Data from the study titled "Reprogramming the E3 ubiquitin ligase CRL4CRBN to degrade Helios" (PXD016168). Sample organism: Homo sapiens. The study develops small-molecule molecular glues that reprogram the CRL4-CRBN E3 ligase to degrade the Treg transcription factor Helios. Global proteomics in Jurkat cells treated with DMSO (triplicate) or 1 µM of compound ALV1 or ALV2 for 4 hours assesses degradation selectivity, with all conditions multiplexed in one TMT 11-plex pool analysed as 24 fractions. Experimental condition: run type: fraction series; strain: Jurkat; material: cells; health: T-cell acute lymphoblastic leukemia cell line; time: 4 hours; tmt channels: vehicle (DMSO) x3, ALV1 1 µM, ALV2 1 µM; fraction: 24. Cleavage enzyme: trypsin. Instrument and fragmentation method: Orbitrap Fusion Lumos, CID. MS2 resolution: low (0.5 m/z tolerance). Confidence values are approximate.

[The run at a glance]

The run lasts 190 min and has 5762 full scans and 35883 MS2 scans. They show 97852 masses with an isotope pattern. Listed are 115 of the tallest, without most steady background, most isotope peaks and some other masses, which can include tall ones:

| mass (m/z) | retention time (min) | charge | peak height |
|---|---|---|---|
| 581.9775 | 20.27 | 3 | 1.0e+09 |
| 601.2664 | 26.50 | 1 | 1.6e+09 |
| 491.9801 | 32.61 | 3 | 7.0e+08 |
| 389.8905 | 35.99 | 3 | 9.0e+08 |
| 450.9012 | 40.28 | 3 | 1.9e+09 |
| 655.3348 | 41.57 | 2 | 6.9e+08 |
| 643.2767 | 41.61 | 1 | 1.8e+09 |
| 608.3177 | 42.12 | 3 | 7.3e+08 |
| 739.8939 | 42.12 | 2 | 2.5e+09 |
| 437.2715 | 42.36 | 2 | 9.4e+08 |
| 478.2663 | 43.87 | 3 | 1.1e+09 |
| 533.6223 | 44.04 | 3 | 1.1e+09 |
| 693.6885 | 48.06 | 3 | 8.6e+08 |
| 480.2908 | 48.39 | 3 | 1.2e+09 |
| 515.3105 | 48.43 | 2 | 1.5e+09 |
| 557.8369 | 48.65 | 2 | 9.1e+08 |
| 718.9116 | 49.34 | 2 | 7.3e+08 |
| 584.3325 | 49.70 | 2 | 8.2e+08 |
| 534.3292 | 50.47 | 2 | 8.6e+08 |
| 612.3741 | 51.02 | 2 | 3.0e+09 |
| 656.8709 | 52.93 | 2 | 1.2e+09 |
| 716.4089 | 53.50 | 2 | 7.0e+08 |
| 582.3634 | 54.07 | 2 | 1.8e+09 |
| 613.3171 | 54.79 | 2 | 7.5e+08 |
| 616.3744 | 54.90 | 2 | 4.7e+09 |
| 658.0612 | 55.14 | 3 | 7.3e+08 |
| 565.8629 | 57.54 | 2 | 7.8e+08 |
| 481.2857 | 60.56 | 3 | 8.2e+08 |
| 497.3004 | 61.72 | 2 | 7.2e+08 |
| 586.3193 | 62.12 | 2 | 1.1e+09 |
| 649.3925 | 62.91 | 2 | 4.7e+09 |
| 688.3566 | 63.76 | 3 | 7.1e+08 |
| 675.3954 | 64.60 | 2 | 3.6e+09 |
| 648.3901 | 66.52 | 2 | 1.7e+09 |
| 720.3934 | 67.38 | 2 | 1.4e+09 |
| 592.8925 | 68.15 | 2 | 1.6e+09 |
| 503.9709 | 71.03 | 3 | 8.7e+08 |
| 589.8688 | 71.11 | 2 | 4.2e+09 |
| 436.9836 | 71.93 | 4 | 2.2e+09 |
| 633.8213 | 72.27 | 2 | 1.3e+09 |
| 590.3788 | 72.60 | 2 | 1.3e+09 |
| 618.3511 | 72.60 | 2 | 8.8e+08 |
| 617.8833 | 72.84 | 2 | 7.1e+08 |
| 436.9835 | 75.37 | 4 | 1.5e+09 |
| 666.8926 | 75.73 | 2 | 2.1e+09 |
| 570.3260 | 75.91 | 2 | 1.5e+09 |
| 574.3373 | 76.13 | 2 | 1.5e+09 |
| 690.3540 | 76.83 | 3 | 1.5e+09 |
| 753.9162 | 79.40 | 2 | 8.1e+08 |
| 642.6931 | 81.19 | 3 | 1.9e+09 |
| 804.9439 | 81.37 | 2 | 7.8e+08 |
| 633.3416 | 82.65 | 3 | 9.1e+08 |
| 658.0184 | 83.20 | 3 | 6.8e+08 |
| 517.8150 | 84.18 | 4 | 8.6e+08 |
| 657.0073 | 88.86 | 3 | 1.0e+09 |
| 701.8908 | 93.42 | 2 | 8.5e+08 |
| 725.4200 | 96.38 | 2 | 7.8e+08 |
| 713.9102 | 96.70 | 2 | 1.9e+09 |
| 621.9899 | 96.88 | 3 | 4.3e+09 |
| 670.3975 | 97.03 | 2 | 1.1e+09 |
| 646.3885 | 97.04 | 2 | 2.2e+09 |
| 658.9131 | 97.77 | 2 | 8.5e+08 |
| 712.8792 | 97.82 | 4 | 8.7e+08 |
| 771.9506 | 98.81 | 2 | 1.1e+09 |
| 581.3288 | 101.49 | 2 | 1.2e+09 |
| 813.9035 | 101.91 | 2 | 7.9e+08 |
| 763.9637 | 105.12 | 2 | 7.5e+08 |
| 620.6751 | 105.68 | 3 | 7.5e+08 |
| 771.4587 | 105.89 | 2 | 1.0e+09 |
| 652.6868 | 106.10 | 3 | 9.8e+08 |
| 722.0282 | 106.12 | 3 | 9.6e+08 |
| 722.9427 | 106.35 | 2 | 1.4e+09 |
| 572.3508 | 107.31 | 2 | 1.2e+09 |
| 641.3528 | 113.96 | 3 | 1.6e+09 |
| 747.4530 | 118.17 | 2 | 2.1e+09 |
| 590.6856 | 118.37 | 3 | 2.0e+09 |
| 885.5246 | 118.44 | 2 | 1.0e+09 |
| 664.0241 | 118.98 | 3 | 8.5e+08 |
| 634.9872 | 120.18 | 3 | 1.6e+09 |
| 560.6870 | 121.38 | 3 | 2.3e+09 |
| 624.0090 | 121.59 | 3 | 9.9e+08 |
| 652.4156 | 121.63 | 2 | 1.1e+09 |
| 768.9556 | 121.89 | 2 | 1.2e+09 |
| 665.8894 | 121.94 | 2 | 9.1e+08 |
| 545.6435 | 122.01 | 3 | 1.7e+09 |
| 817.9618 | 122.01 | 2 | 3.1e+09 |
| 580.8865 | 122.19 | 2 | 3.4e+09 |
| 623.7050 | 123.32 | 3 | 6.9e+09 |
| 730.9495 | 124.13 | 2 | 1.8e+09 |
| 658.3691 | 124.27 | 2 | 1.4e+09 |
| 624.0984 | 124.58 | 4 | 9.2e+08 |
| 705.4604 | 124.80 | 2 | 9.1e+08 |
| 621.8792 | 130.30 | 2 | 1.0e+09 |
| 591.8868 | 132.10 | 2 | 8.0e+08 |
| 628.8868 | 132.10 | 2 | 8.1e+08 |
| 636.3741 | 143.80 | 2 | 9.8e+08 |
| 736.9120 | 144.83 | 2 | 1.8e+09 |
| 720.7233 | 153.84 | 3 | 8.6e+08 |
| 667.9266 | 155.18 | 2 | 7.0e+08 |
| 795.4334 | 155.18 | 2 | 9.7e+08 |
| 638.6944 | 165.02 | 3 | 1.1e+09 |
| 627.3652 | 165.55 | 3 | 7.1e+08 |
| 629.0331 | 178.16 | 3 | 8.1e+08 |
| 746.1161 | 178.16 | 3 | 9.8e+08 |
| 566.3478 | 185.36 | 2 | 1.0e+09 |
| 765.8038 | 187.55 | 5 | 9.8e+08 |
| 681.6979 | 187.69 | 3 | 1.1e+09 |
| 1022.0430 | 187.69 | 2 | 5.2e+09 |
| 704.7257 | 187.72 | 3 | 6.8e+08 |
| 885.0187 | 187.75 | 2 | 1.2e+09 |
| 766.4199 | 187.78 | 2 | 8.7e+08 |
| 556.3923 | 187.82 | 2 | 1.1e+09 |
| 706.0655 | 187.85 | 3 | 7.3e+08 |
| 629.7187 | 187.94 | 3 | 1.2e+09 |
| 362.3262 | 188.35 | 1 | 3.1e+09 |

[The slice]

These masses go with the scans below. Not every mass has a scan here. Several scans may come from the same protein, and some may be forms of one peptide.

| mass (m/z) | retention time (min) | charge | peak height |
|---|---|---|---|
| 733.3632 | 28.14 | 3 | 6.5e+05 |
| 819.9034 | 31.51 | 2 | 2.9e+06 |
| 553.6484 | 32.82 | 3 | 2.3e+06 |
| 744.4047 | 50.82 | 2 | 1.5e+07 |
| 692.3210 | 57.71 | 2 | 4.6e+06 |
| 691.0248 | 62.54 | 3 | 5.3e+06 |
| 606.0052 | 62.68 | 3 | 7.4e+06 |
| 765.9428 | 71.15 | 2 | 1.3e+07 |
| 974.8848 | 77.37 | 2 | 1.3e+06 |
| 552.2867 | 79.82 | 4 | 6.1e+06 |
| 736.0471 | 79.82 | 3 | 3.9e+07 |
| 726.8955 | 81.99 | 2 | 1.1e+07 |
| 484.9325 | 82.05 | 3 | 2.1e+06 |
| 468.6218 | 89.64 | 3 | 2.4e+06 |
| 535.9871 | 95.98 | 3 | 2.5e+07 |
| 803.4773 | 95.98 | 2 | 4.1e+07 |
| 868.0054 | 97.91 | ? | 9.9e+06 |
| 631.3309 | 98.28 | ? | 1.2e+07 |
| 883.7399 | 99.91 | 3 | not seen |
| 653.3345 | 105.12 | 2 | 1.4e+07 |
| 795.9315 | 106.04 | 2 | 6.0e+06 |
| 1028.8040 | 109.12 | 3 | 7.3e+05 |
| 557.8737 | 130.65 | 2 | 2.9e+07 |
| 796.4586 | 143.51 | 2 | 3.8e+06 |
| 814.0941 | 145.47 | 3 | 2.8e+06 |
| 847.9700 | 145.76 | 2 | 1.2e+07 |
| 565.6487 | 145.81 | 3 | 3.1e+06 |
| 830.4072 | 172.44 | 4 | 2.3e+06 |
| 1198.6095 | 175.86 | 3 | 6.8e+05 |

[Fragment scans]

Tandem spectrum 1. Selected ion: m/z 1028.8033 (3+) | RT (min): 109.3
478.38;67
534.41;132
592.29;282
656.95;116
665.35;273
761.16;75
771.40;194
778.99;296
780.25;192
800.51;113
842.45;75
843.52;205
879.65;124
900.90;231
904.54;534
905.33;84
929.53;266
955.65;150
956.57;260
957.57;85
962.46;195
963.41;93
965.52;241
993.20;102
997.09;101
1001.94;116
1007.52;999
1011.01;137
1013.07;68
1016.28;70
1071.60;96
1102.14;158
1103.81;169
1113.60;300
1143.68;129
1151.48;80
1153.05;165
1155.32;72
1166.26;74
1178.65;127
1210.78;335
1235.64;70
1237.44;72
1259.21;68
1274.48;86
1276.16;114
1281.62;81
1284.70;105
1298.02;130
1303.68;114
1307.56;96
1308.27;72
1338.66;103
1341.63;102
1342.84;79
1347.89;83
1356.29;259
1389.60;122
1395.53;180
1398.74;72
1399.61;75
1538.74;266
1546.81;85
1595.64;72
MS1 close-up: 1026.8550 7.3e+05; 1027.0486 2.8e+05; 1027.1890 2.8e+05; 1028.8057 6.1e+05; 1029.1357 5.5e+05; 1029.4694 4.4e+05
Identified fragments:
  534.41 y(4)
  665.35 y(5) +M
  780.25 y(6) +D
  879.65 y(7) +V
  1155.32 y(9) +EM[Oxidation]
  1399.61 y(11) +DE
  1151.48 y(18) 2+
  656.95 b(7) 2+
  778.99 b(9) 2+ +ED
  843.52 b(10) 2+ +E
  900.90 b(11) 2+ +D
  965.52 b(12) 2+ +E
  1103.81 b(14) 2+ +EM[Oxidation]
  1153.05 b(15) 2+ +V
  1210.78 b(16) 2+ +D
  1276.16 b(17) 2+ +M
  1341.63 b(18) 2+ +M
  1398.74 b(19) 2+ +N
  956.57 b(12)-H2O 2+
  1284.70 y(10) or a(7)
Proposed peptides:
1. [TMT6plex]-K[TMT6plex]PVWVDEEDEDEEM[Oxidation]VDMMNNR, probability 0.99
Source protein: U3 small nucleolar RNA-associated protein 18 homolog (UTP18, Q9Y5J1)

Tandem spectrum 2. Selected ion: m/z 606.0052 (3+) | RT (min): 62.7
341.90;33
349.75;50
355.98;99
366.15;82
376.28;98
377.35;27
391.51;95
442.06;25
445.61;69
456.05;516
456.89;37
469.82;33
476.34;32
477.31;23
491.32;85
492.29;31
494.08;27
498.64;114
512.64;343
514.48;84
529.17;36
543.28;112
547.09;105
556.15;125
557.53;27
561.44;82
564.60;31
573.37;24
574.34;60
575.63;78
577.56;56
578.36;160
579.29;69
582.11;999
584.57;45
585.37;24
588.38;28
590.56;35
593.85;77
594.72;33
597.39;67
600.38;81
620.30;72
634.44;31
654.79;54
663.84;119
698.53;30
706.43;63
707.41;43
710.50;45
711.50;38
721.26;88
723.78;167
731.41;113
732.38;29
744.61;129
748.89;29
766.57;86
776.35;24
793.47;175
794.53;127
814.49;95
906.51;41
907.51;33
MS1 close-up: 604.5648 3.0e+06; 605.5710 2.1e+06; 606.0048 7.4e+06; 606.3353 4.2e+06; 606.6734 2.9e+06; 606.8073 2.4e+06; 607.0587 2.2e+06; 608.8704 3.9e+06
Identified fragments:
  376.28 y(1) +K[TMT6plex]
  491.32 y(2) +D
  578.36 y(3) +S
  706.43 y(4) +Q
  793.47 y(5) +S
  906.51 y(6) +I
  744.61 y(11) 2+
  476.34 b(2) +[TMT6plex]-VF
  573.37 b(3) +P
  710.50 b(4) +H
  355.98 b(4) 2+
  391.51 b(5) 2+ +A
  456.05 b(6) 2+ +E
  512.64 b(7) 2+ +I
  556.15 b(8) 2+ +S
  663.84 b(10) 2+ +QS
  721.26 b(11) 2+ +D
  547.09 b(8)-H2O 2+
  600.38 parent-H2O 3+
  377.35 y(1) M+1
  492.29 y(2) M+1
  579.29 y(3) M+1
Proposed peptides:
1. [TMT6plex]-VFPHAEISQSDK[TMT6plex], probability 0.99
Source protein: ATPase family AAA domain-containing protein 2B (ATAD2B, Q9ULI0)

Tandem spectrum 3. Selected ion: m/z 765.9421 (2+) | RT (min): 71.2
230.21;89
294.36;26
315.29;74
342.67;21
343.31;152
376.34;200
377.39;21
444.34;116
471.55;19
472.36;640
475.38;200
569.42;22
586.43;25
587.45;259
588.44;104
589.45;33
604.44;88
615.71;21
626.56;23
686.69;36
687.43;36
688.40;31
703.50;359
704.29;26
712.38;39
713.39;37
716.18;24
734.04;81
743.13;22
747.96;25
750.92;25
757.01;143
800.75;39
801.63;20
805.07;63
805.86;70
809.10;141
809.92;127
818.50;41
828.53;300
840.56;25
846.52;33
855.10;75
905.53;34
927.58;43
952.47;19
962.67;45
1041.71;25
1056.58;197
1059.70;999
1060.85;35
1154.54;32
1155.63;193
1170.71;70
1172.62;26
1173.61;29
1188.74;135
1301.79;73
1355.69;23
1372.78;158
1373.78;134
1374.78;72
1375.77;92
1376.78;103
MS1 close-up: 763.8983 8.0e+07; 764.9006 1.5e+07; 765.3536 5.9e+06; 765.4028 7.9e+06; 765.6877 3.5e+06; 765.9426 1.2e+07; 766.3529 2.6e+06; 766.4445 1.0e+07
Identified fragments:
  376.34 y(1) +K[TMT6plex]
  475.38 y(2) +V
  604.44 y(3) +E
  703.50 y(4) +V
  818.50 y(5) +D
  905.53 y(6) +S
  962.67 y(7) +G
  1059.70 y(8) +P
  1188.74 y(9) +E
  343.31 b(1) +[TMT6plex]-L
  472.36 b(2) +E
  569.42 b(3) +P
  626.56 b(4) +G
  828.53 b(6) +SD
  927.58 b(7) +V
  1056.58 b(8) +E
  1155.63 b(9) +V
  586.43 y(3)-H2O
  587.45 y(3)-NH3
  1041.71 y(8)-H2O
  1170.71 y(9)-H2O
  315.29 a(1)
  444.34 a(2)
  757.01 parent-H2O 2+
  377.39 y(1) M+1
  588.44 y(3)-NH3 M+1
  1060.85 y(8) M+1
Proposed peptides:
1. [TMT6plex]-LEPGSDVEVK[TMT6plex], probability 0.99
Source protein: ATPase family AAA domain-containing protein 2B (ATAD2B, Q9ULI0)

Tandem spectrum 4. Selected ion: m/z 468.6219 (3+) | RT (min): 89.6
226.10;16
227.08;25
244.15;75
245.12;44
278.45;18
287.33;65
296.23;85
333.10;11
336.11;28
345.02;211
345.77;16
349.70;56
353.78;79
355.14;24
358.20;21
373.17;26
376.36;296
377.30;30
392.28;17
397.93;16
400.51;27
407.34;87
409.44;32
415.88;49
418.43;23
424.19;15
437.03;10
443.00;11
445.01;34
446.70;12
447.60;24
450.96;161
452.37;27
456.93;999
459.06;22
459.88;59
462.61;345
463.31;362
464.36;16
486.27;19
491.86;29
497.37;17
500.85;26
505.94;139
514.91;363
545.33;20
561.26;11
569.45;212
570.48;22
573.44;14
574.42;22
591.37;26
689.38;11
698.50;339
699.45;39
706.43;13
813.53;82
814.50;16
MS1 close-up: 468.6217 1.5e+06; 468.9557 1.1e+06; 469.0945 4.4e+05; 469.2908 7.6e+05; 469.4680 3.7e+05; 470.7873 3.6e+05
Identified fragments:
  376.36 y(1) +K[TMT6plex]
  463.31 y(2) +S
  591.37 y(3) +Q
  296.23 y(3) 2+
  706.43 y(4) +D
  353.78 y(4) 2+
  418.43 y(5) 2+ +E
  569.45 b(3) +[TMT6plex]-ILL
  698.50 b(4) +E
  813.53 b(5) +D
  407.34 b(5) 2+
  514.91 b(7) 2+ +QS
  505.94 b(7)-H2O 2+
  462.61 parent-H2O 3+
  377.30 y(1) M+1
  464.36 y(2) M+1
  570.48 b(3) M+1
  699.45 b(4) M+1
  814.50 b(5) M+1
Proposed peptides:
1. [TMT6plex]-ILLEDQSK[TMT6plex], probability 0.99
Source protein: ATPase family AAA domain-containing protein 2B (ATAD2B, Q9ULI0)

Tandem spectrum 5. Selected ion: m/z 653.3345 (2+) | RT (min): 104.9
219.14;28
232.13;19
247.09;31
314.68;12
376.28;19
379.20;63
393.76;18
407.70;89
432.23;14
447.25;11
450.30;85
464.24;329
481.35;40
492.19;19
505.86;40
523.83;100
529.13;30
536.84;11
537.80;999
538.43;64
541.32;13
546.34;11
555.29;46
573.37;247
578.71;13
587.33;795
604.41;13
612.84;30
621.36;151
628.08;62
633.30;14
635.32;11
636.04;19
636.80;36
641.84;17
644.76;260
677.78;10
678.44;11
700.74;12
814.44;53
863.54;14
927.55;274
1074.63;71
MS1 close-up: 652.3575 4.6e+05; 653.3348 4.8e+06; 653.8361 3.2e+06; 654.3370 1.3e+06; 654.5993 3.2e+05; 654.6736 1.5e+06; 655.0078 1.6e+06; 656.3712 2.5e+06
Identified fragments:
  379.20 y(3) +FVN
  481.35 b(2) +[TMT6plex]-NH
  814.44 b(4) +M[Oxidation]W
  407.70 b(4) 2+
  927.55 b(5) +I
  1074.63 b(6) +F
  537.80 b(6) 2+
  587.33 b(7) 2+ +V
  464.24 b(2)-NH3 or b(5) 2+
Proposed peptides:
1. [TMT6plex]-NHM[Oxidation]WIFVN, probability 0.99
Source protein: DNA topoisomerase 2-alpha (TOP2A, P11388)

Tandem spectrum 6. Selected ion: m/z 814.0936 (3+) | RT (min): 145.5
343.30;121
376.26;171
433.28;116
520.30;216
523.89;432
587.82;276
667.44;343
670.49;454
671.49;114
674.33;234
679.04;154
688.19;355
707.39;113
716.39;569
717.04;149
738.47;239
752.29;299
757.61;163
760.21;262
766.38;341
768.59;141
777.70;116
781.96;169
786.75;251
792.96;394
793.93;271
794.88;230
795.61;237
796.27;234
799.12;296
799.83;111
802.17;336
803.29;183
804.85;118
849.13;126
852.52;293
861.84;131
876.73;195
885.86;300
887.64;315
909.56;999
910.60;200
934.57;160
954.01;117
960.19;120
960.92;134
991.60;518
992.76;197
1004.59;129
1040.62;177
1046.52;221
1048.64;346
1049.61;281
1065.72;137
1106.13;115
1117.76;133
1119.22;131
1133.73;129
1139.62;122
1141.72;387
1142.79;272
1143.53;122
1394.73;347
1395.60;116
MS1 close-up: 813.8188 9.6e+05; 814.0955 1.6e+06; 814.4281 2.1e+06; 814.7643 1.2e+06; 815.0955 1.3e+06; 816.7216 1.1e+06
Identified fragments:
  376.26 y(1) +K[TMT6plex]
  433.28 y(2) +G
  520.30 y(3) +S
  667.44 y(4) +F
  738.47 y(5) +A
  852.52 y(7) +GG
  909.56 y(8) +G
  1046.52 y(9) +H
  523.89 y(9) 2+
  1117.76 y(10) +A
  587.82 y(11) 2+ +G
  885.86 y(16) 2+
  343.30 b(1) +[TMT6plex]-I
  670.49 b(4) +IVD
  934.57 b(6) +TY
  991.60 b(7) +G
  1048.64 b(8) +G
  1394.73 b(11) +W[Dioxidation]GA
  766.38 b(12) 2+ +H
  887.64 b(16) 2+
  960.92 b(17) 2+ +F
  1004.59 b(18) 2+ +S
  716.39 y(13)-H2O 2+
  757.61 b(12)-H2O 2+
  671.49 b(4) M+1
  910.60 y(8) M+1
  992.76 b(7) M+1
  1395.60 b(11) M+1
Proposed peptides:
1. [TMT6plex]-IIVDTYGGW[Dioxidation]GAHGGGAFSGK[TMT6plex], probability 0.90
Source protein: S-adenosylmethionine synthase isoform type-2 (MAT2A, P31153) (or a close relative)

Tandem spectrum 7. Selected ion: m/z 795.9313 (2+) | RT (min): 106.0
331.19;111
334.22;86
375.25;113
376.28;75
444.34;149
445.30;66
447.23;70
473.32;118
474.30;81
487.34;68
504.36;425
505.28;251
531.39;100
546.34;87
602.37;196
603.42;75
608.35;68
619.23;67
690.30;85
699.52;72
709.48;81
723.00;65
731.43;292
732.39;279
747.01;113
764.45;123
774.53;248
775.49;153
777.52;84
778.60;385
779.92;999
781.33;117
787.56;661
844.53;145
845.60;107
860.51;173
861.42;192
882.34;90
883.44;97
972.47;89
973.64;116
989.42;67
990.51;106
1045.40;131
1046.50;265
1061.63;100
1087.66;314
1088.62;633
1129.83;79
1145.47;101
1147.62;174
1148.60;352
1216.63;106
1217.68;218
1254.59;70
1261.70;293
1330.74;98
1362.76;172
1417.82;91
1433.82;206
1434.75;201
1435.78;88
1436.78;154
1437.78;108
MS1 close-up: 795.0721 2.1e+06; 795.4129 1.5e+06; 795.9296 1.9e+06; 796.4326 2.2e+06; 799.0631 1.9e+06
Identified fragments:
  375.25 y(3) +LSR
  504.36 y(4) +E
  619.23 y(5) +D
  860.51 y(7) +IQ
  989.42 y(8) +E
  1147.62 y(10) +SA
  331.19 b(1) +[TMT6plex]-T
  444.34 b(2) +I
  531.39 b(3) +S
  602.37 b(4) +A
  731.43 b(5) +E
  844.53 b(6) +I
  1087.66 b(8) +QD
  1216.63 b(9) +E
  487.34 y(4)-NH3
  972.47 y(8)-NH3 or b(7)
  603.42 b(4) M+1
Proposed peptides:
1. [TMT6plex]-TISAEIQDELSR, probability 0.99
Source protein: Protein TALPID3 (KIAA0586, Q9BVV6)

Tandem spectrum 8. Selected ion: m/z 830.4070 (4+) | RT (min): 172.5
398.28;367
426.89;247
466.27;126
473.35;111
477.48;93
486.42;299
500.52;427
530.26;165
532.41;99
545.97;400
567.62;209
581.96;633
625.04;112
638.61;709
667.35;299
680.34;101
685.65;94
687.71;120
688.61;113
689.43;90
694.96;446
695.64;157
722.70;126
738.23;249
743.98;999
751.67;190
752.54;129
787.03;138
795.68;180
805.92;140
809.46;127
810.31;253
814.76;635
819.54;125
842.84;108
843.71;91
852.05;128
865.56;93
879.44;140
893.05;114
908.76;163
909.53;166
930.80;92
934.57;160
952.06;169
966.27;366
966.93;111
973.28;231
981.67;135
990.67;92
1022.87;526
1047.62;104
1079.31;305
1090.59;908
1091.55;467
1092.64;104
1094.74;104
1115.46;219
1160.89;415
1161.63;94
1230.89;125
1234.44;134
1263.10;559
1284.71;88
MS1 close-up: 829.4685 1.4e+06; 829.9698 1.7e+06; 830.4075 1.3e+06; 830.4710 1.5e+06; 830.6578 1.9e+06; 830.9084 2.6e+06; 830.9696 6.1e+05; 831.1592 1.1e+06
Identified fragments:
  466.27 y(3) +QYR
  680.34 y(5) +VD
  1090.59 y(9)
  545.97 y(9) 2+
  865.56 y(14) 2+
  966.27 y(16) 2+ +NS
  1022.87 y(17) 2+ +L
  1079.31 y(18) 2+ +L
  1160.89 y(19) 2+ +Y
  1234.44 y(20) 2+ +F
  1263.10 y(21) 2+ +G
  930.80 y(23) 3+ +HQ
  530.26 b(3) +[TMT6plex]-AND
  667.35 b(4) +H
  426.89 b(6) 2+ +QG
  500.52 b(7) 2+ +F
  581.96 b(8) 2+ +Y
  638.61 b(9) 2+ +L
  852.05 b(13) 2+
  908.76 b(14) 2+ +I
  973.28 b(15) 2+ +E
  1115.46 b(17) 2+ +HM[Oxidation]
  743.98 b(17) 3+
  952.06 b(23) 3+
  398.28 b(5) 2+ or b(2)-NH3
  694.96 b(10) 2+ or b(16) 3+
  795.68 b(12) 2+ or b(5)
  1091.55 y(9) M+1
Proposed peptides:
1. [TMT6plex]-ANDHQGFYLLNSIIEHM[Oxidation]PPESVDQYR, probability 0.99
Source protein: Exportin-2 (CSE1L, P55060)

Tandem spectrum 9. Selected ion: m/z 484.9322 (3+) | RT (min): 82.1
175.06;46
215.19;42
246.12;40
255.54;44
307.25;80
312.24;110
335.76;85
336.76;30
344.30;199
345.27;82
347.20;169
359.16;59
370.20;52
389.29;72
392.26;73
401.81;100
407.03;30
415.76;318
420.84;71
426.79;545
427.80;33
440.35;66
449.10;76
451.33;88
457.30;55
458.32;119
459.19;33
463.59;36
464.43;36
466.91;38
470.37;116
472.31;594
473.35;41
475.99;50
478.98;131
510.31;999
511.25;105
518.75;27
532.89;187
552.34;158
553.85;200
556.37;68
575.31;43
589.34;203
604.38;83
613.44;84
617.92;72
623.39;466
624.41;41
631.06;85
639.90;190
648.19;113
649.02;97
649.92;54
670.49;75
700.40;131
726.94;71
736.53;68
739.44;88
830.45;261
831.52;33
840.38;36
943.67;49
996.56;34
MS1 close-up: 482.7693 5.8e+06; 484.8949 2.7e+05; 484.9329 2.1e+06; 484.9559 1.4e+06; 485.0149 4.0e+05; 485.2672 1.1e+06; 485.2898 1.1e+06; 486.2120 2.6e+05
Identified fragments:
  175.06 y(1) +R
  246.12 y(2) +A
  347.20 y(3) +T
  510.31 y(4) +Y
  623.39 y(5) +I
  312.24 y(5) 2+
  392.26 y(6) 2+ +C[Carbamidomethyl]
  840.38 y(7) +G
  420.84 y(7) 2+
  996.56 y(9) +VG
  457.30 b(2) +[TMT6plex]-LN
  556.37 b(3) +V
  613.44 b(4) +G
  307.25 b(4) 2+
  670.49 b(5) +G
  335.76 b(5) 2+
  830.45 b(6) +C[Carbamidomethyl]
  415.76 b(6) 2+
  943.67 b(7) +I
  472.31 b(7) 2+
  553.85 b(8) 2+ +Y
  604.38 b(9) 2+ +T
  639.90 b(10) 2+ +A
  631.06 b(10)-H2O 2+
  478.98 parent-H2O 3+
  511.25 y(4) M+1
  624.41 y(5) M+1
  831.52 b(6) M+1
Proposed peptides:
1. [TMT6plex]-LNVGGC[Carbamidomethyl]IYTAR, probability 0.99
Source protein: BTB/POZ domain-containing protein KCTD18 (KCTD18, Q6PI47)

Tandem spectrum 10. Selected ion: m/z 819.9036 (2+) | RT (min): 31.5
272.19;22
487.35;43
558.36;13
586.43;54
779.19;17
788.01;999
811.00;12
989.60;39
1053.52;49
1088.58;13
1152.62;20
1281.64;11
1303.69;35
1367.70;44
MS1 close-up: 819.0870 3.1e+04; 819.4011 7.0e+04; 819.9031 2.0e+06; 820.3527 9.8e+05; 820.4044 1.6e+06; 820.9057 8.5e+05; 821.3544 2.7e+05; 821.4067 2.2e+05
Identified fragments:
  272.19 y(2) +PR
  1053.52 y(9)
  1152.62 y(10) +V
  1281.64 y(11) +E
  487.35 b(2) +[TMT6plex]-QE
  586.43 b(3) +V
  1367.70 b(10)
  558.36 a(3)
Proposed peptides:
1. [TMT6plex]-QEVPM[Oxidation]YTGSEPR, probability 0.90
Source protein: Constitutive coactivator of peroxisome proliferator-activated receptor gamma (FAM120B, Q96EK7)

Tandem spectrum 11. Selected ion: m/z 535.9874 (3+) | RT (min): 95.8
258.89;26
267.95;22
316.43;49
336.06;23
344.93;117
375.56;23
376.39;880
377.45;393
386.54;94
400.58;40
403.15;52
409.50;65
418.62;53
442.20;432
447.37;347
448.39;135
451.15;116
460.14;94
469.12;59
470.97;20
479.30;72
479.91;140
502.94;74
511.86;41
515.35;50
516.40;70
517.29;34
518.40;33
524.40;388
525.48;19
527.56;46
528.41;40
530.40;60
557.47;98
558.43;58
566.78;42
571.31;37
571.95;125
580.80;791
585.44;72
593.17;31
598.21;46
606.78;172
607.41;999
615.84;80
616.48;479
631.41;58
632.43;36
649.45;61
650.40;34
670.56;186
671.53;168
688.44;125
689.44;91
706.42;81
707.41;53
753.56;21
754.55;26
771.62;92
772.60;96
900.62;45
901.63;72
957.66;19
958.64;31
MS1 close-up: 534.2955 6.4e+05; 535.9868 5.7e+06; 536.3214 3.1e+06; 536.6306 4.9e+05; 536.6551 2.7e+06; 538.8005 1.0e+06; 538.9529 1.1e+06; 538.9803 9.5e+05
Identified fragments:
  376.39 y(1) +K[TMT6plex]
  447.37 y(2) +A
  649.45 y(4) +DS
  706.42 y(5) +G
  557.47 b(3) +[TMT6plex]-TLI
  670.56 b(4) +L
  771.62 b(5) +T
  386.54 b(5) 2+
  900.62 b(6) +E
  451.15 b(6) 2+
  957.66 b(7) +G
  580.80 b(9) 2+ +DS
  615.84 b(10) 2+ +A
  631.41 y(4)-H2O
  688.44 y(5)-H2O
  344.93 y(5)-H2O 2+
  753.56 b(5)-H2O
  442.20 b(6)-H2O 2+
  448.39 y(2) M+1
Proposed peptides:
1. [TMT6plex]-TLILTEGDSAK[TMT6plex], probability 0.99
Source protein: DNA topoisomerase 2-alpha (TOP2A, P11388) (or a close relative)

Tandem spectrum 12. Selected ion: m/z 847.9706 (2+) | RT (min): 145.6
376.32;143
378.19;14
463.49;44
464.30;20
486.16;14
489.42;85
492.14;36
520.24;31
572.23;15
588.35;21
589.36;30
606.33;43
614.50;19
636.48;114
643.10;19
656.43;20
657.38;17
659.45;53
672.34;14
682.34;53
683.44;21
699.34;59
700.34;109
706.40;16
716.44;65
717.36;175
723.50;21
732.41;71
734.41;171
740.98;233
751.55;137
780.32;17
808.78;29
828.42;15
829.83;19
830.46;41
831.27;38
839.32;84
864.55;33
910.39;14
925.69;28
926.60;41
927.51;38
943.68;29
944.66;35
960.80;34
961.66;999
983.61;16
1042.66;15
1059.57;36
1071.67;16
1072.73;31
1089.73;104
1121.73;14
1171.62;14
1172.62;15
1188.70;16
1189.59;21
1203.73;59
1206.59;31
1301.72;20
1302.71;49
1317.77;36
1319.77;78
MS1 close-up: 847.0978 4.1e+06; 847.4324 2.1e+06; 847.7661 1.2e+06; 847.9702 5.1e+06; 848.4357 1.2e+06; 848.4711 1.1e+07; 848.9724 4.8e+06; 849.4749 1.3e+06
Identified fragments:
  376.32 y(1) +K[TMT6plex]
  489.42 y(2) +L
  636.48 y(3) +F
  751.55 y(4) +D
  864.55 y(5) +I
  961.66 y(6) +P
  1089.73 y(7) +Q
  1203.73 y(8) +N
  1317.77 y(9) +N
  659.45 y(9) 2+
  740.98 y(10) 2+ +Y
  606.33 b(5)
  734.41 b(6) +Q
  1059.57 b(9) +PID
  1206.59 b(10) +F
  1319.77 b(11) +L
  943.68 y(6)-H2O
  1072.73 y(7)-NH3
  588.35 b(5)-H2O
  589.36 b(5)-NH3
  716.44 b(6)-H2O
  717.36 b(6)-NH3
  926.60 b(8)-H2O
  1189.59 b(10)-NH3
  1301.72 b(11)-H2O
  1302.71 b(11)-NH3
  839.32 parent-H2O 2+
Proposed peptides:
1. TLYNNQPIDFLK[TMT6plex], probability 0.99
Source protein: Bleomycin hydrolase (BLMH, Q13867)

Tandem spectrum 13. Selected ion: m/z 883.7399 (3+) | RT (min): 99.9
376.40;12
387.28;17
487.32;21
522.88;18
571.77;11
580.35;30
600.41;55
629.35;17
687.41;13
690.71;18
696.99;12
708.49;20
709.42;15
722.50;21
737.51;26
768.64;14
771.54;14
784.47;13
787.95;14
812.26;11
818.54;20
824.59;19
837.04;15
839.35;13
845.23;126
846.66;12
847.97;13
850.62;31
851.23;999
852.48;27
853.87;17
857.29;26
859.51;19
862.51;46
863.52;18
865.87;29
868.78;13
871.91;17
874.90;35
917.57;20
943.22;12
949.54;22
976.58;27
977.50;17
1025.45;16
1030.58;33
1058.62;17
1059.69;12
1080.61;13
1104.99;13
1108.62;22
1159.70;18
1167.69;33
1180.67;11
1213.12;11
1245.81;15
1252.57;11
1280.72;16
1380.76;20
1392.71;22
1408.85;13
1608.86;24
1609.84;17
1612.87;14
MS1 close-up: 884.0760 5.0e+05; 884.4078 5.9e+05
Identified fragments:
  600.41 y(6)
  862.51 y(8) +FD
  1108.62 y(10) +MD
  1392.71 y(12) +FH
  580.35 b(7)-H3PO4 2+
  722.50 b(9)-H3PO4 2+
  976.58 b(13)-H3PO4 2+
  845.23 b(11)-H3PO4 2+ or y(8)-NH3
  851.23 parent-H3PO4 3+
  863.52 y(8) M+1
Proposed peptides:
1. [TMT6plex]-SK[TMT6plex]GES[Phospho]DDFHMDFDSAVAPR, probability 0.65
2. [TMT6plex]-S[Phospho]K[TMT6plex]GESDDFHMDFDSAVAPR, probability 0.30
The site of the modification is ambiguous.
Source protein: DNA topoisomerase 2-alpha (TOP2A, P11388)

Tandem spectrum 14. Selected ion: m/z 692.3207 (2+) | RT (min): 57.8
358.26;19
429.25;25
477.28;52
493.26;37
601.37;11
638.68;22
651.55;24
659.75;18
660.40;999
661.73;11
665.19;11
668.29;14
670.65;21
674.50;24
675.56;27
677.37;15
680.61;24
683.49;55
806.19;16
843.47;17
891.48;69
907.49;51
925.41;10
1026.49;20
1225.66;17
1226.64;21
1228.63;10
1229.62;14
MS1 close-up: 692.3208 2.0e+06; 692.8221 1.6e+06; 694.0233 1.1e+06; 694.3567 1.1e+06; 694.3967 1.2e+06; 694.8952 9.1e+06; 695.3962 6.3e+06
Identified fragments:
  477.28 y(4)
  1026.49 y(8)
  683.49 parent-H2O 2+
Proposed peptides:
1. [TMT6plex]-QTWM[Oxidation]DNMGR, probability 0.50
2. [TMT6plex]-QTWMDNM[Oxidation]GR, probability 0.40
The site of the modification is ambiguous.
Source protein: DNA topoisomerase 2-alpha (TOP2A, P11388)

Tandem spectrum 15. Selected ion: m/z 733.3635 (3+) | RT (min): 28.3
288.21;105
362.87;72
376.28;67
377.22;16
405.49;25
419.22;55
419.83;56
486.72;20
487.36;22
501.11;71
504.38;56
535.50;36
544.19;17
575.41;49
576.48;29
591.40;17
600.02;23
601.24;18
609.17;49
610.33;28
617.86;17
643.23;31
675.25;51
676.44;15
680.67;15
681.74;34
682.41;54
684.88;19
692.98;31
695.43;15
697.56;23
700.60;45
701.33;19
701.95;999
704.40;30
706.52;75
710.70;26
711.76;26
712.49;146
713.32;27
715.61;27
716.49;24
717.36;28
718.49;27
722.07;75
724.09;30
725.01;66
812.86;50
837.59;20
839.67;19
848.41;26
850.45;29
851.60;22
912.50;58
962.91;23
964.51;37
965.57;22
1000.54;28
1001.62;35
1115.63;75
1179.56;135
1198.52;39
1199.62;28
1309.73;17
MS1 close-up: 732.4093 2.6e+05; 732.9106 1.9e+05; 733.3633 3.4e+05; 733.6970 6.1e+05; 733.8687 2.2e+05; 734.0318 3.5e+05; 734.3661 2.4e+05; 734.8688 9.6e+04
Identified fragments:
  376.28 y(1) +K[TMT6plex]
  504.38 y(2) +Q
  575.41 y(3) +A
  288.21 y(3) 2+
  850.45 y(5) +DC[Carbamidomethyl]
  964.51 y(6) +N
  1198.52 y(8) +SM[Oxidation]
  600.02 y(8) 2+
  362.87 b(5) 2+
  419.22 b(6) 2+ +L
  1000.54 b(7) +Y
  487.36 y(2)-NH3
  377.22 y(1) M+1
  965.57 y(6) M+1
  1199.62 y(8) M+1
Proposed peptides:
1. [TMT6plex]-AATHNLYSM[Oxidation]NDC[Carbamidomethyl]AQK[TMT6plex], probability 0.99
Source protein: N-terminal kinase-like protein (SCYL1, Q96KG9)

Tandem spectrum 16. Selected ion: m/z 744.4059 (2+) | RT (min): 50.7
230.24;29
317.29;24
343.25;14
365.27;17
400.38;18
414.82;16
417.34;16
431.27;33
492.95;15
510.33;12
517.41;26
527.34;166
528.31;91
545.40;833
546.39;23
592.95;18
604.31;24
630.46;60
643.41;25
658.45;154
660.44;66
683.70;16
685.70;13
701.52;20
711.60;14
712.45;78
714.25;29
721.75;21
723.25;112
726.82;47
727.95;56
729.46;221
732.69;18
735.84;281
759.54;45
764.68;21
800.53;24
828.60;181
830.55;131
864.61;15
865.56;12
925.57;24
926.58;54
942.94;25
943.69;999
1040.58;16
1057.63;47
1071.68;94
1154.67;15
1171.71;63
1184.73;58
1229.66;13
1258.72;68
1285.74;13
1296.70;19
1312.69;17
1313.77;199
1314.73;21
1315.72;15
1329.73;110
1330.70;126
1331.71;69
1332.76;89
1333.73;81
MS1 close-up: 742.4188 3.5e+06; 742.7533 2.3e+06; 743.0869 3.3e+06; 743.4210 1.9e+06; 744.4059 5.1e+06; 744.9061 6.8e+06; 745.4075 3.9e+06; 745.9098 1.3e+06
Identified fragments:
  417.34 y(3) +LER
  660.44 y(5) +DQ
  759.54 y(6) +V
  830.55 y(7) +A
  943.69 y(8) +L
  1057.63 y(9) +N
  1171.71 y(10) +N
  317.29 b(1) +[TMT6plex]-S
  431.27 b(2) +N
  658.45 b(4) +NL
  729.46 b(5) +A
  828.60 b(6) +V
  1071.68 b(8) +DQ
  1184.73 b(9) +L
  1313.77 b(10) +E
  643.41 y(5)-NH3
  527.34 b(3)-H2O
  712.45 b(5)-NH3
  517.41 a(3)
  630.46 a(4)
  800.53 a(6)
  545.40 y(4) or b(3)
  735.84 parent-H2O 2+
  1314.73 b(10) M+1
Proposed peptides:
1. [TMT6plex]-SNNLAVDQLER, probability 0.99
Source protein: ATPase family AAA domain-containing protein 2B (ATAD2B, Q9ULI0)

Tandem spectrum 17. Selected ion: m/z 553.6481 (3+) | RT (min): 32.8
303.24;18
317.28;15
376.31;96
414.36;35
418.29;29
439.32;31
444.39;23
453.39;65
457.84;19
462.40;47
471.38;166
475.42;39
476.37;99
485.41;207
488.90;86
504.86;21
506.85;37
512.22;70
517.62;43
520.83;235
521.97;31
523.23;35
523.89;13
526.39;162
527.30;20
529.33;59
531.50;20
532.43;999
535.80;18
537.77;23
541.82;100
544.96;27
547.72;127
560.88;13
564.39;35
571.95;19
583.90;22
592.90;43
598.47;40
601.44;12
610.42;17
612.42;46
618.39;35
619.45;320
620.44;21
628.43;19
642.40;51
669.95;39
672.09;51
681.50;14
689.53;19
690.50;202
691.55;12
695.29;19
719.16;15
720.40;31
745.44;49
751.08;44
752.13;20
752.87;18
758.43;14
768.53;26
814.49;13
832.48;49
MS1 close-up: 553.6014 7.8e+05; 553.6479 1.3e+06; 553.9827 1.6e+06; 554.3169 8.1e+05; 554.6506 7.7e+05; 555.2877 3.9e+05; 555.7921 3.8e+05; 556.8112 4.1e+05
Identified fragments:
  376.31 y(1) +K[TMT6plex]
  475.42 y(2) +V
  532.43 y(3) +G
  619.45 y(4) +S
  690.50 y(5) +A
  531.50 y(8) 2+ +M[Oxidation]SH
  672.09 y(11) 2+ +PLA
  598.47 b(4)
  745.44 b(5) +M[Oxidation]
  832.48 b(6) +S
  485.41 b(7) 2+ +H
  520.83 b(8) 2+ +A
  564.39 b(9) 2+ +S
  592.90 b(10) 2+ +G
  642.40 b(11) 2+ +V
  476.37 b(7)-H2O 2+
  547.72 parent-H2O 3+
  620.44 y(4) M+1
  691.55 y(5) M+1
Proposed peptides:
1. [TMT6plex]-SPLAM[Oxidation]SHASGVK[TMT6plex], probability 0.99
Source protein: Lysine-rich nucleolar protein 1 (KNOP1, Q1ED39)

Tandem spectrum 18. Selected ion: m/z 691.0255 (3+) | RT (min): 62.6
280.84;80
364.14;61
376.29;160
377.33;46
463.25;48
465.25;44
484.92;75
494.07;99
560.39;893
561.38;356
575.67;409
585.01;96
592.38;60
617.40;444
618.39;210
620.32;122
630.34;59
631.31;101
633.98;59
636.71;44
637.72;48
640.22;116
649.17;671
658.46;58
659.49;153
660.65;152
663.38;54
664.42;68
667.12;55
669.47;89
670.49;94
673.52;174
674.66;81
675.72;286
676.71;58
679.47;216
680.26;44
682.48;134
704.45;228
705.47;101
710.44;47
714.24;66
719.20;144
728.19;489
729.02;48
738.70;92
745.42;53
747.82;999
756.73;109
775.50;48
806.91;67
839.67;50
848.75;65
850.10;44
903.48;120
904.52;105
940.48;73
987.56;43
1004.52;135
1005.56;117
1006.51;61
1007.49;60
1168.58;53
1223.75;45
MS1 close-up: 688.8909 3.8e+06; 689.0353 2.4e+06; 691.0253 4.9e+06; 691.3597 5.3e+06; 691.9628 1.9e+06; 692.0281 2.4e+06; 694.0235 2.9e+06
Identified fragments:
  376.29 y(1) +K[TMT6plex]
  463.25 y(2) +S
  560.39 y(3) +P
  280.84 y(3) 2+
  617.40 y(4) +G
  704.45 y(5) +S
  775.50 y(6) +A
  904.52 y(7) +E
  1168.58 y(9) +TY
  585.01 y(9) 2+
  630.34 b(4)
  745.42 b(5) +D
  903.48 b(7) +GT
  1004.52 b(8) +T
  649.17 b(10) 2+ +YE
  728.19 b(12) 2+ +AS
  756.73 b(13) 2+ +G
  494.07 b(8)-H2O 2+
  747.82 b(13)-H2O 2+ or b(13)-NH3 2+
  377.33 y(1) M+1
  561.38 y(3) M+1
  618.39 y(4) M+1
  705.47 y(5) M+1
Proposed peptides:
1. [TMT6plex]-SVDVDGTTYEASGPSK[TMT6plex], probability 0.99
Source protein: Spermatid perinuclear RNA-binding protein (STRBP, Q96SI9)

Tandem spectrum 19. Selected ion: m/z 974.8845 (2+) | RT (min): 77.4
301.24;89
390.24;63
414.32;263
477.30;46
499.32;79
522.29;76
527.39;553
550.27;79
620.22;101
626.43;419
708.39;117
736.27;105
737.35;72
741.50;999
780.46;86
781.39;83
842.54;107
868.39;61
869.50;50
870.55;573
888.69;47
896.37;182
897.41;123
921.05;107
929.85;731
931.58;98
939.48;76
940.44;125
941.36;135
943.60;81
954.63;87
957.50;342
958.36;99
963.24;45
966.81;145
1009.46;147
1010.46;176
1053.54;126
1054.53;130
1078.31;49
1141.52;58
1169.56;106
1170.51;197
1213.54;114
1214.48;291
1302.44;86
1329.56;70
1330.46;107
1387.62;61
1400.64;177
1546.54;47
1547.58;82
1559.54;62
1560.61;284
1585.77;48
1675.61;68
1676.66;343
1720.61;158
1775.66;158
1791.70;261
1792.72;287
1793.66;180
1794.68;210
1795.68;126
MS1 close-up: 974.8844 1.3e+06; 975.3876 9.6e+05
Identified fragments:
  620.22 y(5)
  940.44 y(7) +C[Carbamidomethyl]C[Carbamidomethyl]
  1053.54 y(8) +L
  527.39 y(8) 2+
  1213.54 y(9) +C[Carbamidomethyl]
  1559.54 y(11) +C[Carbamidomethyl]W
  390.24 b(1) +[TMT6plex]-C[Carbamidomethyl]
  550.27 b(2) +C[Carbamidomethyl]
  736.27 b(3) +W
  896.37 b(4) +C[Carbamidomethyl]
  1009.46 b(5) +L
  1169.56 b(6) +C[Carbamidomethyl]
  1329.56 b(7) +C[Carbamidomethyl]
  1546.54 b(9) +GC[Carbamidomethyl]
  1675.61 b(10) +E
  522.29 a(2)
  708.39 a(3)
  868.39 a(4)
  1141.52 a(6)
  780.46 y(6) or y(11) 2+
  897.41 b(4) M+1
Proposed peptides:
1. [TMT6plex]-C[Carbamidomethyl]C[Carbamidomethyl]WC[Carbamidomethyl]LC[Carbamidomethyl]C[Carbamidomethyl]GC[Carbamidomethyl]EVR, probability 0.99
Source protein: Centrosomal AT-AC splicing factor (CENATAC, Q86UT8)

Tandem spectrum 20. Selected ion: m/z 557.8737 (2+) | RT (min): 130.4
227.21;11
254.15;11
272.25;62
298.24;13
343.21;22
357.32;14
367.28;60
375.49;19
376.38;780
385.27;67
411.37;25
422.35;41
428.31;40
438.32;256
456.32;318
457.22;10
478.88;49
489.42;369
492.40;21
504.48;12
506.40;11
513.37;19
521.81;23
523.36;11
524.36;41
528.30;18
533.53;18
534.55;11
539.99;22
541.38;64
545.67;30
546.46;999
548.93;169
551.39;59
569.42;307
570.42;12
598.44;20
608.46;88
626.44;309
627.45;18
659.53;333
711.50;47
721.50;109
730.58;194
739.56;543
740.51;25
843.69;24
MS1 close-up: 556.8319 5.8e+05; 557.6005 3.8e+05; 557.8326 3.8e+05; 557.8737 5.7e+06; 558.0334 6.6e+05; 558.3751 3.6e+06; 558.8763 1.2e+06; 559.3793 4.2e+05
Identified fragments:
  376.38 y(1) +K[TMT6plex]
  489.42 y(2) +L
  546.46 y(3) +G
  659.53 y(4) +L
  730.58 y(5) +A
  843.69 y(6) +L
  422.35 y(6) 2+
  478.88 y(7) 2+ +L
  272.25 b(3) +SAL
  385.27 b(4) +L
  456.32 b(5) +A
  569.42 b(6) +L
  626.44 b(7) +G
  739.56 b(8) +L
  367.28 b(4)-H2O
  438.32 b(5)-H2O
  551.39 b(6)-H2O
  608.46 b(7)-H2O
  721.50 b(8)-H2O
  428.31 a(5)
  541.38 a(6)
  711.50 a(8)
  548.93 parent-H2O 2+
  457.22 b(5) M+1
  570.42 b(6) M+1
  627.45 b(7) M+1
  740.51 b(8) M+1
Proposed peptides:
1. SALLALGLK[TMT6plex], probability 0.99
Source protein: Splicing factor 3A subunit 3 (SF3A3, Q12874)

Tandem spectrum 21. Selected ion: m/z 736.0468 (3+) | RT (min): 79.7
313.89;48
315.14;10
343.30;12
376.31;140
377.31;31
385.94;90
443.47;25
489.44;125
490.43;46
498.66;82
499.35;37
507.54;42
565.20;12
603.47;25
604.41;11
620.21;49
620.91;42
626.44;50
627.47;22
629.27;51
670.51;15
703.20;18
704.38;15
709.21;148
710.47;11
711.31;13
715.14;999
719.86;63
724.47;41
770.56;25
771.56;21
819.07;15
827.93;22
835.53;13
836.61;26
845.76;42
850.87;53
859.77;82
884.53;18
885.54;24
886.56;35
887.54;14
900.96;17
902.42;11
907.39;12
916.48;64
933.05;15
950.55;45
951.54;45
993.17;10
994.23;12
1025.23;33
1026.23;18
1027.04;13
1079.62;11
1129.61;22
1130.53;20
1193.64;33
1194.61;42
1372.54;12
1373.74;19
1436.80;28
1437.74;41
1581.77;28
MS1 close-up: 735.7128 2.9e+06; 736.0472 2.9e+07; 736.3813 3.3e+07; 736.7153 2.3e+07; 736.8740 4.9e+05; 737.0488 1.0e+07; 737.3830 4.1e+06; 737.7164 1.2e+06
Identified fragments:
  376.31 y(1) +K[TMT6plex]
  489.44 y(2) +I
  626.44 y(3) +H
  313.89 y(3) 2+
  770.56 y(5) +GS
  385.94 y(5) 2+
  885.54 y(6) +D
  443.47 y(6) 2+
  507.54 y(7) 2+ +Q
  343.30 b(1) +[TMT6plex]-I
  603.47 b(3) +M[Oxidation]I
  835.53 b(5) +MT
  950.55 b(6) +D
  1193.64 b(8) +QD
  1436.80 b(10) +QD
  859.77 b(13) 2+ +GSH
  498.66 y(7)-H2O 2+ or y(7)-NH3 2+
  377.31 y(1) M+1
  604.41 b(3) M+1
  627.47 y(3) M+1
Proposed peptides:
1. [TMT6plex]-IM[Oxidation]IMTDQDQDGSHIK[TMT6plex], probability 0.95
Source protein: DNA topoisomerase 2-alpha (TOP2A, P11388) (or a close relative)

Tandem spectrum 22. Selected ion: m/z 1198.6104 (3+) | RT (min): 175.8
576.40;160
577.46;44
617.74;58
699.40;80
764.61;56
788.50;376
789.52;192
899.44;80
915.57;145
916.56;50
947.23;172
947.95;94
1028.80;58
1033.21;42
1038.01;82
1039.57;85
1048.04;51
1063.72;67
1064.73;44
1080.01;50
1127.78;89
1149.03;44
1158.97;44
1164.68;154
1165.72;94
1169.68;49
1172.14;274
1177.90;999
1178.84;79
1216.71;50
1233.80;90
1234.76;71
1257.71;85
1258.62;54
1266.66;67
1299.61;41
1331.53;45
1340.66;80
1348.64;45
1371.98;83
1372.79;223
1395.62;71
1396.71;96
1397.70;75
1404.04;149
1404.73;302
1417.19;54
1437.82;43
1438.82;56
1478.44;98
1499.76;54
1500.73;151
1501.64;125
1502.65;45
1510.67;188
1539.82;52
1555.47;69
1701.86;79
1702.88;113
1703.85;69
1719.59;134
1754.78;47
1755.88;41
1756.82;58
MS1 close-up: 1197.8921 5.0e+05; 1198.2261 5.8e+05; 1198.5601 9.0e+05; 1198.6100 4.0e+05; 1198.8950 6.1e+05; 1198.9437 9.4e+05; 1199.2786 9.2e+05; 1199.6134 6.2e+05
Identified fragments:
  576.40 y(3) +LSK[TMT6plex]
  788.50 y(5) +PD
  1063.72 y(7) +FQ
  1164.68 y(8) +T
  1437.82 y(10) +C[Carbamidomethyl]I
  1701.86 y(12) +YT
  1233.80 b(7)
  947.23 b(13) 2+
  1028.80 b(14) 2+ +Y
  1158.97 b(16) 2+ +TC[Carbamidomethyl]
  1404.04 b(20) 2+
  899.44 y(6)-NH3
  1172.14 y(18)-H2O 2+
  1216.71 b(7)-NH3
  1500.73 b(22)-H2O 2+
  577.46 y(3) M+1
  789.52 y(5) M+1
  1064.73 y(7) M+1
  1165.72 y(8) M+1
  1234.76 b(7) M+1
Proposed peptides:
1. [TMT6plex]-AGEM[Oxidation]ELK[TMT6plex]PFNGEDYTC[Carbamidomethyl]ITFQPDLSK[TMT6plex], probability 0.90
Source protein: DNA topoisomerase 2-alpha (TOP2A, P11388)

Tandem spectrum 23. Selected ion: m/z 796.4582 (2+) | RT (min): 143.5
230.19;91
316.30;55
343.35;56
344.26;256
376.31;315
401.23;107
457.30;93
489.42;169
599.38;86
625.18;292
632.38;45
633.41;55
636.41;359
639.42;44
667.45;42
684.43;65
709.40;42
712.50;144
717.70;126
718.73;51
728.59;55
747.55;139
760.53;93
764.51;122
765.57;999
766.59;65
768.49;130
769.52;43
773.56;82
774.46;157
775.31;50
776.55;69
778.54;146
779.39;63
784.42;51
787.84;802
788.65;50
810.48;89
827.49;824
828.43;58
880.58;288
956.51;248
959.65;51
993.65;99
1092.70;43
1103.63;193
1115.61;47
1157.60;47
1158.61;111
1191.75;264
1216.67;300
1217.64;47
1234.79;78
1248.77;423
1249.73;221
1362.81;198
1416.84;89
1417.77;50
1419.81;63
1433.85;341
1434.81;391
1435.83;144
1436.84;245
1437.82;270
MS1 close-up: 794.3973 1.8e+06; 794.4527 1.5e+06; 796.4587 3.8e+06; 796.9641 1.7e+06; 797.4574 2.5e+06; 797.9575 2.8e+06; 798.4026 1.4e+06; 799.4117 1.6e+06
Identified fragments:
  376.31 y(1) +K[TMT6plex]
  489.42 y(2) +L
  636.41 y(3) +F
  765.57 y(4) +E
  880.58 y(5) +D
  993.65 y(6) +L
  1191.75 y(8) +PT
  1248.77 y(9) +G
  625.18 y(9) 2+
  344.26 b(1) +[TMT6plex]-N
  401.23 b(2) +G
  599.38 b(4) +PT
  712.50 b(5) +L
  827.49 b(6) +D
  956.51 b(7) +E
  1103.63 b(8) +F
  1216.67 b(9) +L
  747.55 y(4)-H2O
  810.48 b(6)-NH3
  316.30 a(1)
  684.43 a(5)
  787.84 parent-H2O 2+
  766.59 y(4) M+1
  828.43 b(6) M+1
  1217.64 b(9) M+1
  1249.73 y(9) M+1
Proposed peptides:
1. [TMT6plex]-NGPTLDEFLK[TMT6plex], probability 0.99
Source protein: Protein KHNYN (KHNYN, O15037)

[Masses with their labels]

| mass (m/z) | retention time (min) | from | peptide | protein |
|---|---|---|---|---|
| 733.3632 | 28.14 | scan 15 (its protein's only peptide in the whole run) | [TMT6plex]-AATHNLYSM[Oxidation]NDC[Carbamidomethyl]AQK[TMT6plex] | SCYL1 (rests on one peptide) |
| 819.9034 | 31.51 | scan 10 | [TMT6plex]-QEVPM[Oxidation]YTGSEPR | FAM120B |
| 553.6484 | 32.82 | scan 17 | [TMT6plex]-SPLAM[Oxidation]SHASGVK[TMT6plex] | KNOP1 |
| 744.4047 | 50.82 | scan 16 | [TMT6plex]-SNNLAVDQLER | ATAD2B |
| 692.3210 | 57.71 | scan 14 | [TMT6plex]-QTWM[Oxidation]DNMGR (site uncertain) | TOP2A |
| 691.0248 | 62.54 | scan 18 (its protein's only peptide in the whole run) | [TMT6plex]-SVDVDGTTYEASGPSK[TMT6plex] | STRBP (rests on one peptide) |
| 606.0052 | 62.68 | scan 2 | [TMT6plex]-VFPHAEISQSDK[TMT6plex] | ATAD2B |
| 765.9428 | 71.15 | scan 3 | [TMT6plex]-LEPGSDVEVK[TMT6plex] | ATAD2B |
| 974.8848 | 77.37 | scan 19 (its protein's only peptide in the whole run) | [TMT6plex]-C[Carbamidomethyl]C[Carbamidomethyl]WC[Carbamidomethyl]LC[Carbamidomethyl]C[Carbamidomethyl]GC[Carbamidomethyl]EVR | CENATAC (rests on one peptide) |
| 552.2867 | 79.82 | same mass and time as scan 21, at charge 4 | [TMT6plex]-IM[Oxidation]IMTDQDQDGSHIK[TMT6plex] | TOP2A (or a close relative) |
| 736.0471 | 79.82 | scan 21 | [TMT6plex]-IM[Oxidation]IMTDQDQDGSHIK[TMT6plex] | TOP2A (or a close relative) |
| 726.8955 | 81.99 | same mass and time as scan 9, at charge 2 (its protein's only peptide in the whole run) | [TMT6plex]-LNVGGC[Carbamidomethyl]IYTAR | KCTD18 (rests on one peptide) |
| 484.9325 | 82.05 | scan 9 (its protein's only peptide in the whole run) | [TMT6plex]-LNVGGC[Carbamidomethyl]IYTAR | KCTD18 (rests on one peptide) |
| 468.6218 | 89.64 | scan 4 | [TMT6plex]-ILLEDQSK[TMT6plex] | ATAD2B |
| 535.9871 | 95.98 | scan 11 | [TMT6plex]-TLILTEGDSAK[TMT6plex] | TOP2A (or a close relative) |
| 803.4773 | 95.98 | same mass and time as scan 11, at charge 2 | [TMT6plex]-TLILTEGDSAK[TMT6plex] | TOP2A (or a close relative) |
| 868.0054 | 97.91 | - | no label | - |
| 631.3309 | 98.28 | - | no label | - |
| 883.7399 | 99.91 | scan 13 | [TMT6plex]-SK[TMT6plex]GES[Phospho]DDFHMDFDSAVAPR (site uncertain) | TOP2A |
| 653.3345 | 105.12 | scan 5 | [TMT6plex]-NHM[Oxidation]WIFVN | TOP2A |
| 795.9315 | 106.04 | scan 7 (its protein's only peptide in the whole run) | [TMT6plex]-TISAEIQDELSR | KIAA0586 (rests on one peptide) |
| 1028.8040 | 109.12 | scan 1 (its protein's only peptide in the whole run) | [TMT6plex]-K[TMT6plex]PVWVDEEDEDEEM[Oxidation]VDMMNNR | UTP18 (rests on one peptide) |
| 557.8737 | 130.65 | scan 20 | SALLALGLK[TMT6plex] | SF3A3 |
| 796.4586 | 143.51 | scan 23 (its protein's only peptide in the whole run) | [TMT6plex]-NGPTLDEFLK[TMT6plex] | KHNYN (rests on one peptide) |
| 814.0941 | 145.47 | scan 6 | [TMT6plex]-IIVDTYGGW[Dioxidation]GAHGGGAFSGK[TMT6plex] | MAT2A (or a close relative) |
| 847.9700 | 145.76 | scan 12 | TLYNNQPIDFLK[TMT6plex] | BLMH |
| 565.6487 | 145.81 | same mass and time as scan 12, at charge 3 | TLYNNQPIDFLK[TMT6plex] | BLMH |
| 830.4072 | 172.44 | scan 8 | [TMT6plex]-ANDHQGFYLLNSIIEHM[Oxidation]PPESVDQYR | CSE1L |
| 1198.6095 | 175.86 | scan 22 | [TMT6plex]-AGEM[Oxidation]ELK[TMT6plex]PFNGEDYTC[Carbamidomethyl]ITFQPDLSK[TMT6plex] | TOP2A |

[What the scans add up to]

- Scans 2, 3, 4 and 16: 4 peptides of ATPase family AAA domain-containing protein 2B (ATAD2B, Q9ULI0). These scans cover residues 697-708, 1308-1315, 1343-1352 and 1412-1422 of its 1458 residues.
- Scans 5, 11, 13, 14, 21 and 22: 6 peptides of DNA topoisomerase 2-alpha (TOP2A, P11388). These scans cover residues 192-225, 358-365, 456-466, 536-550 and 1491-1509 of its 1531 residues. 2 of the peptides could also come from a close relative.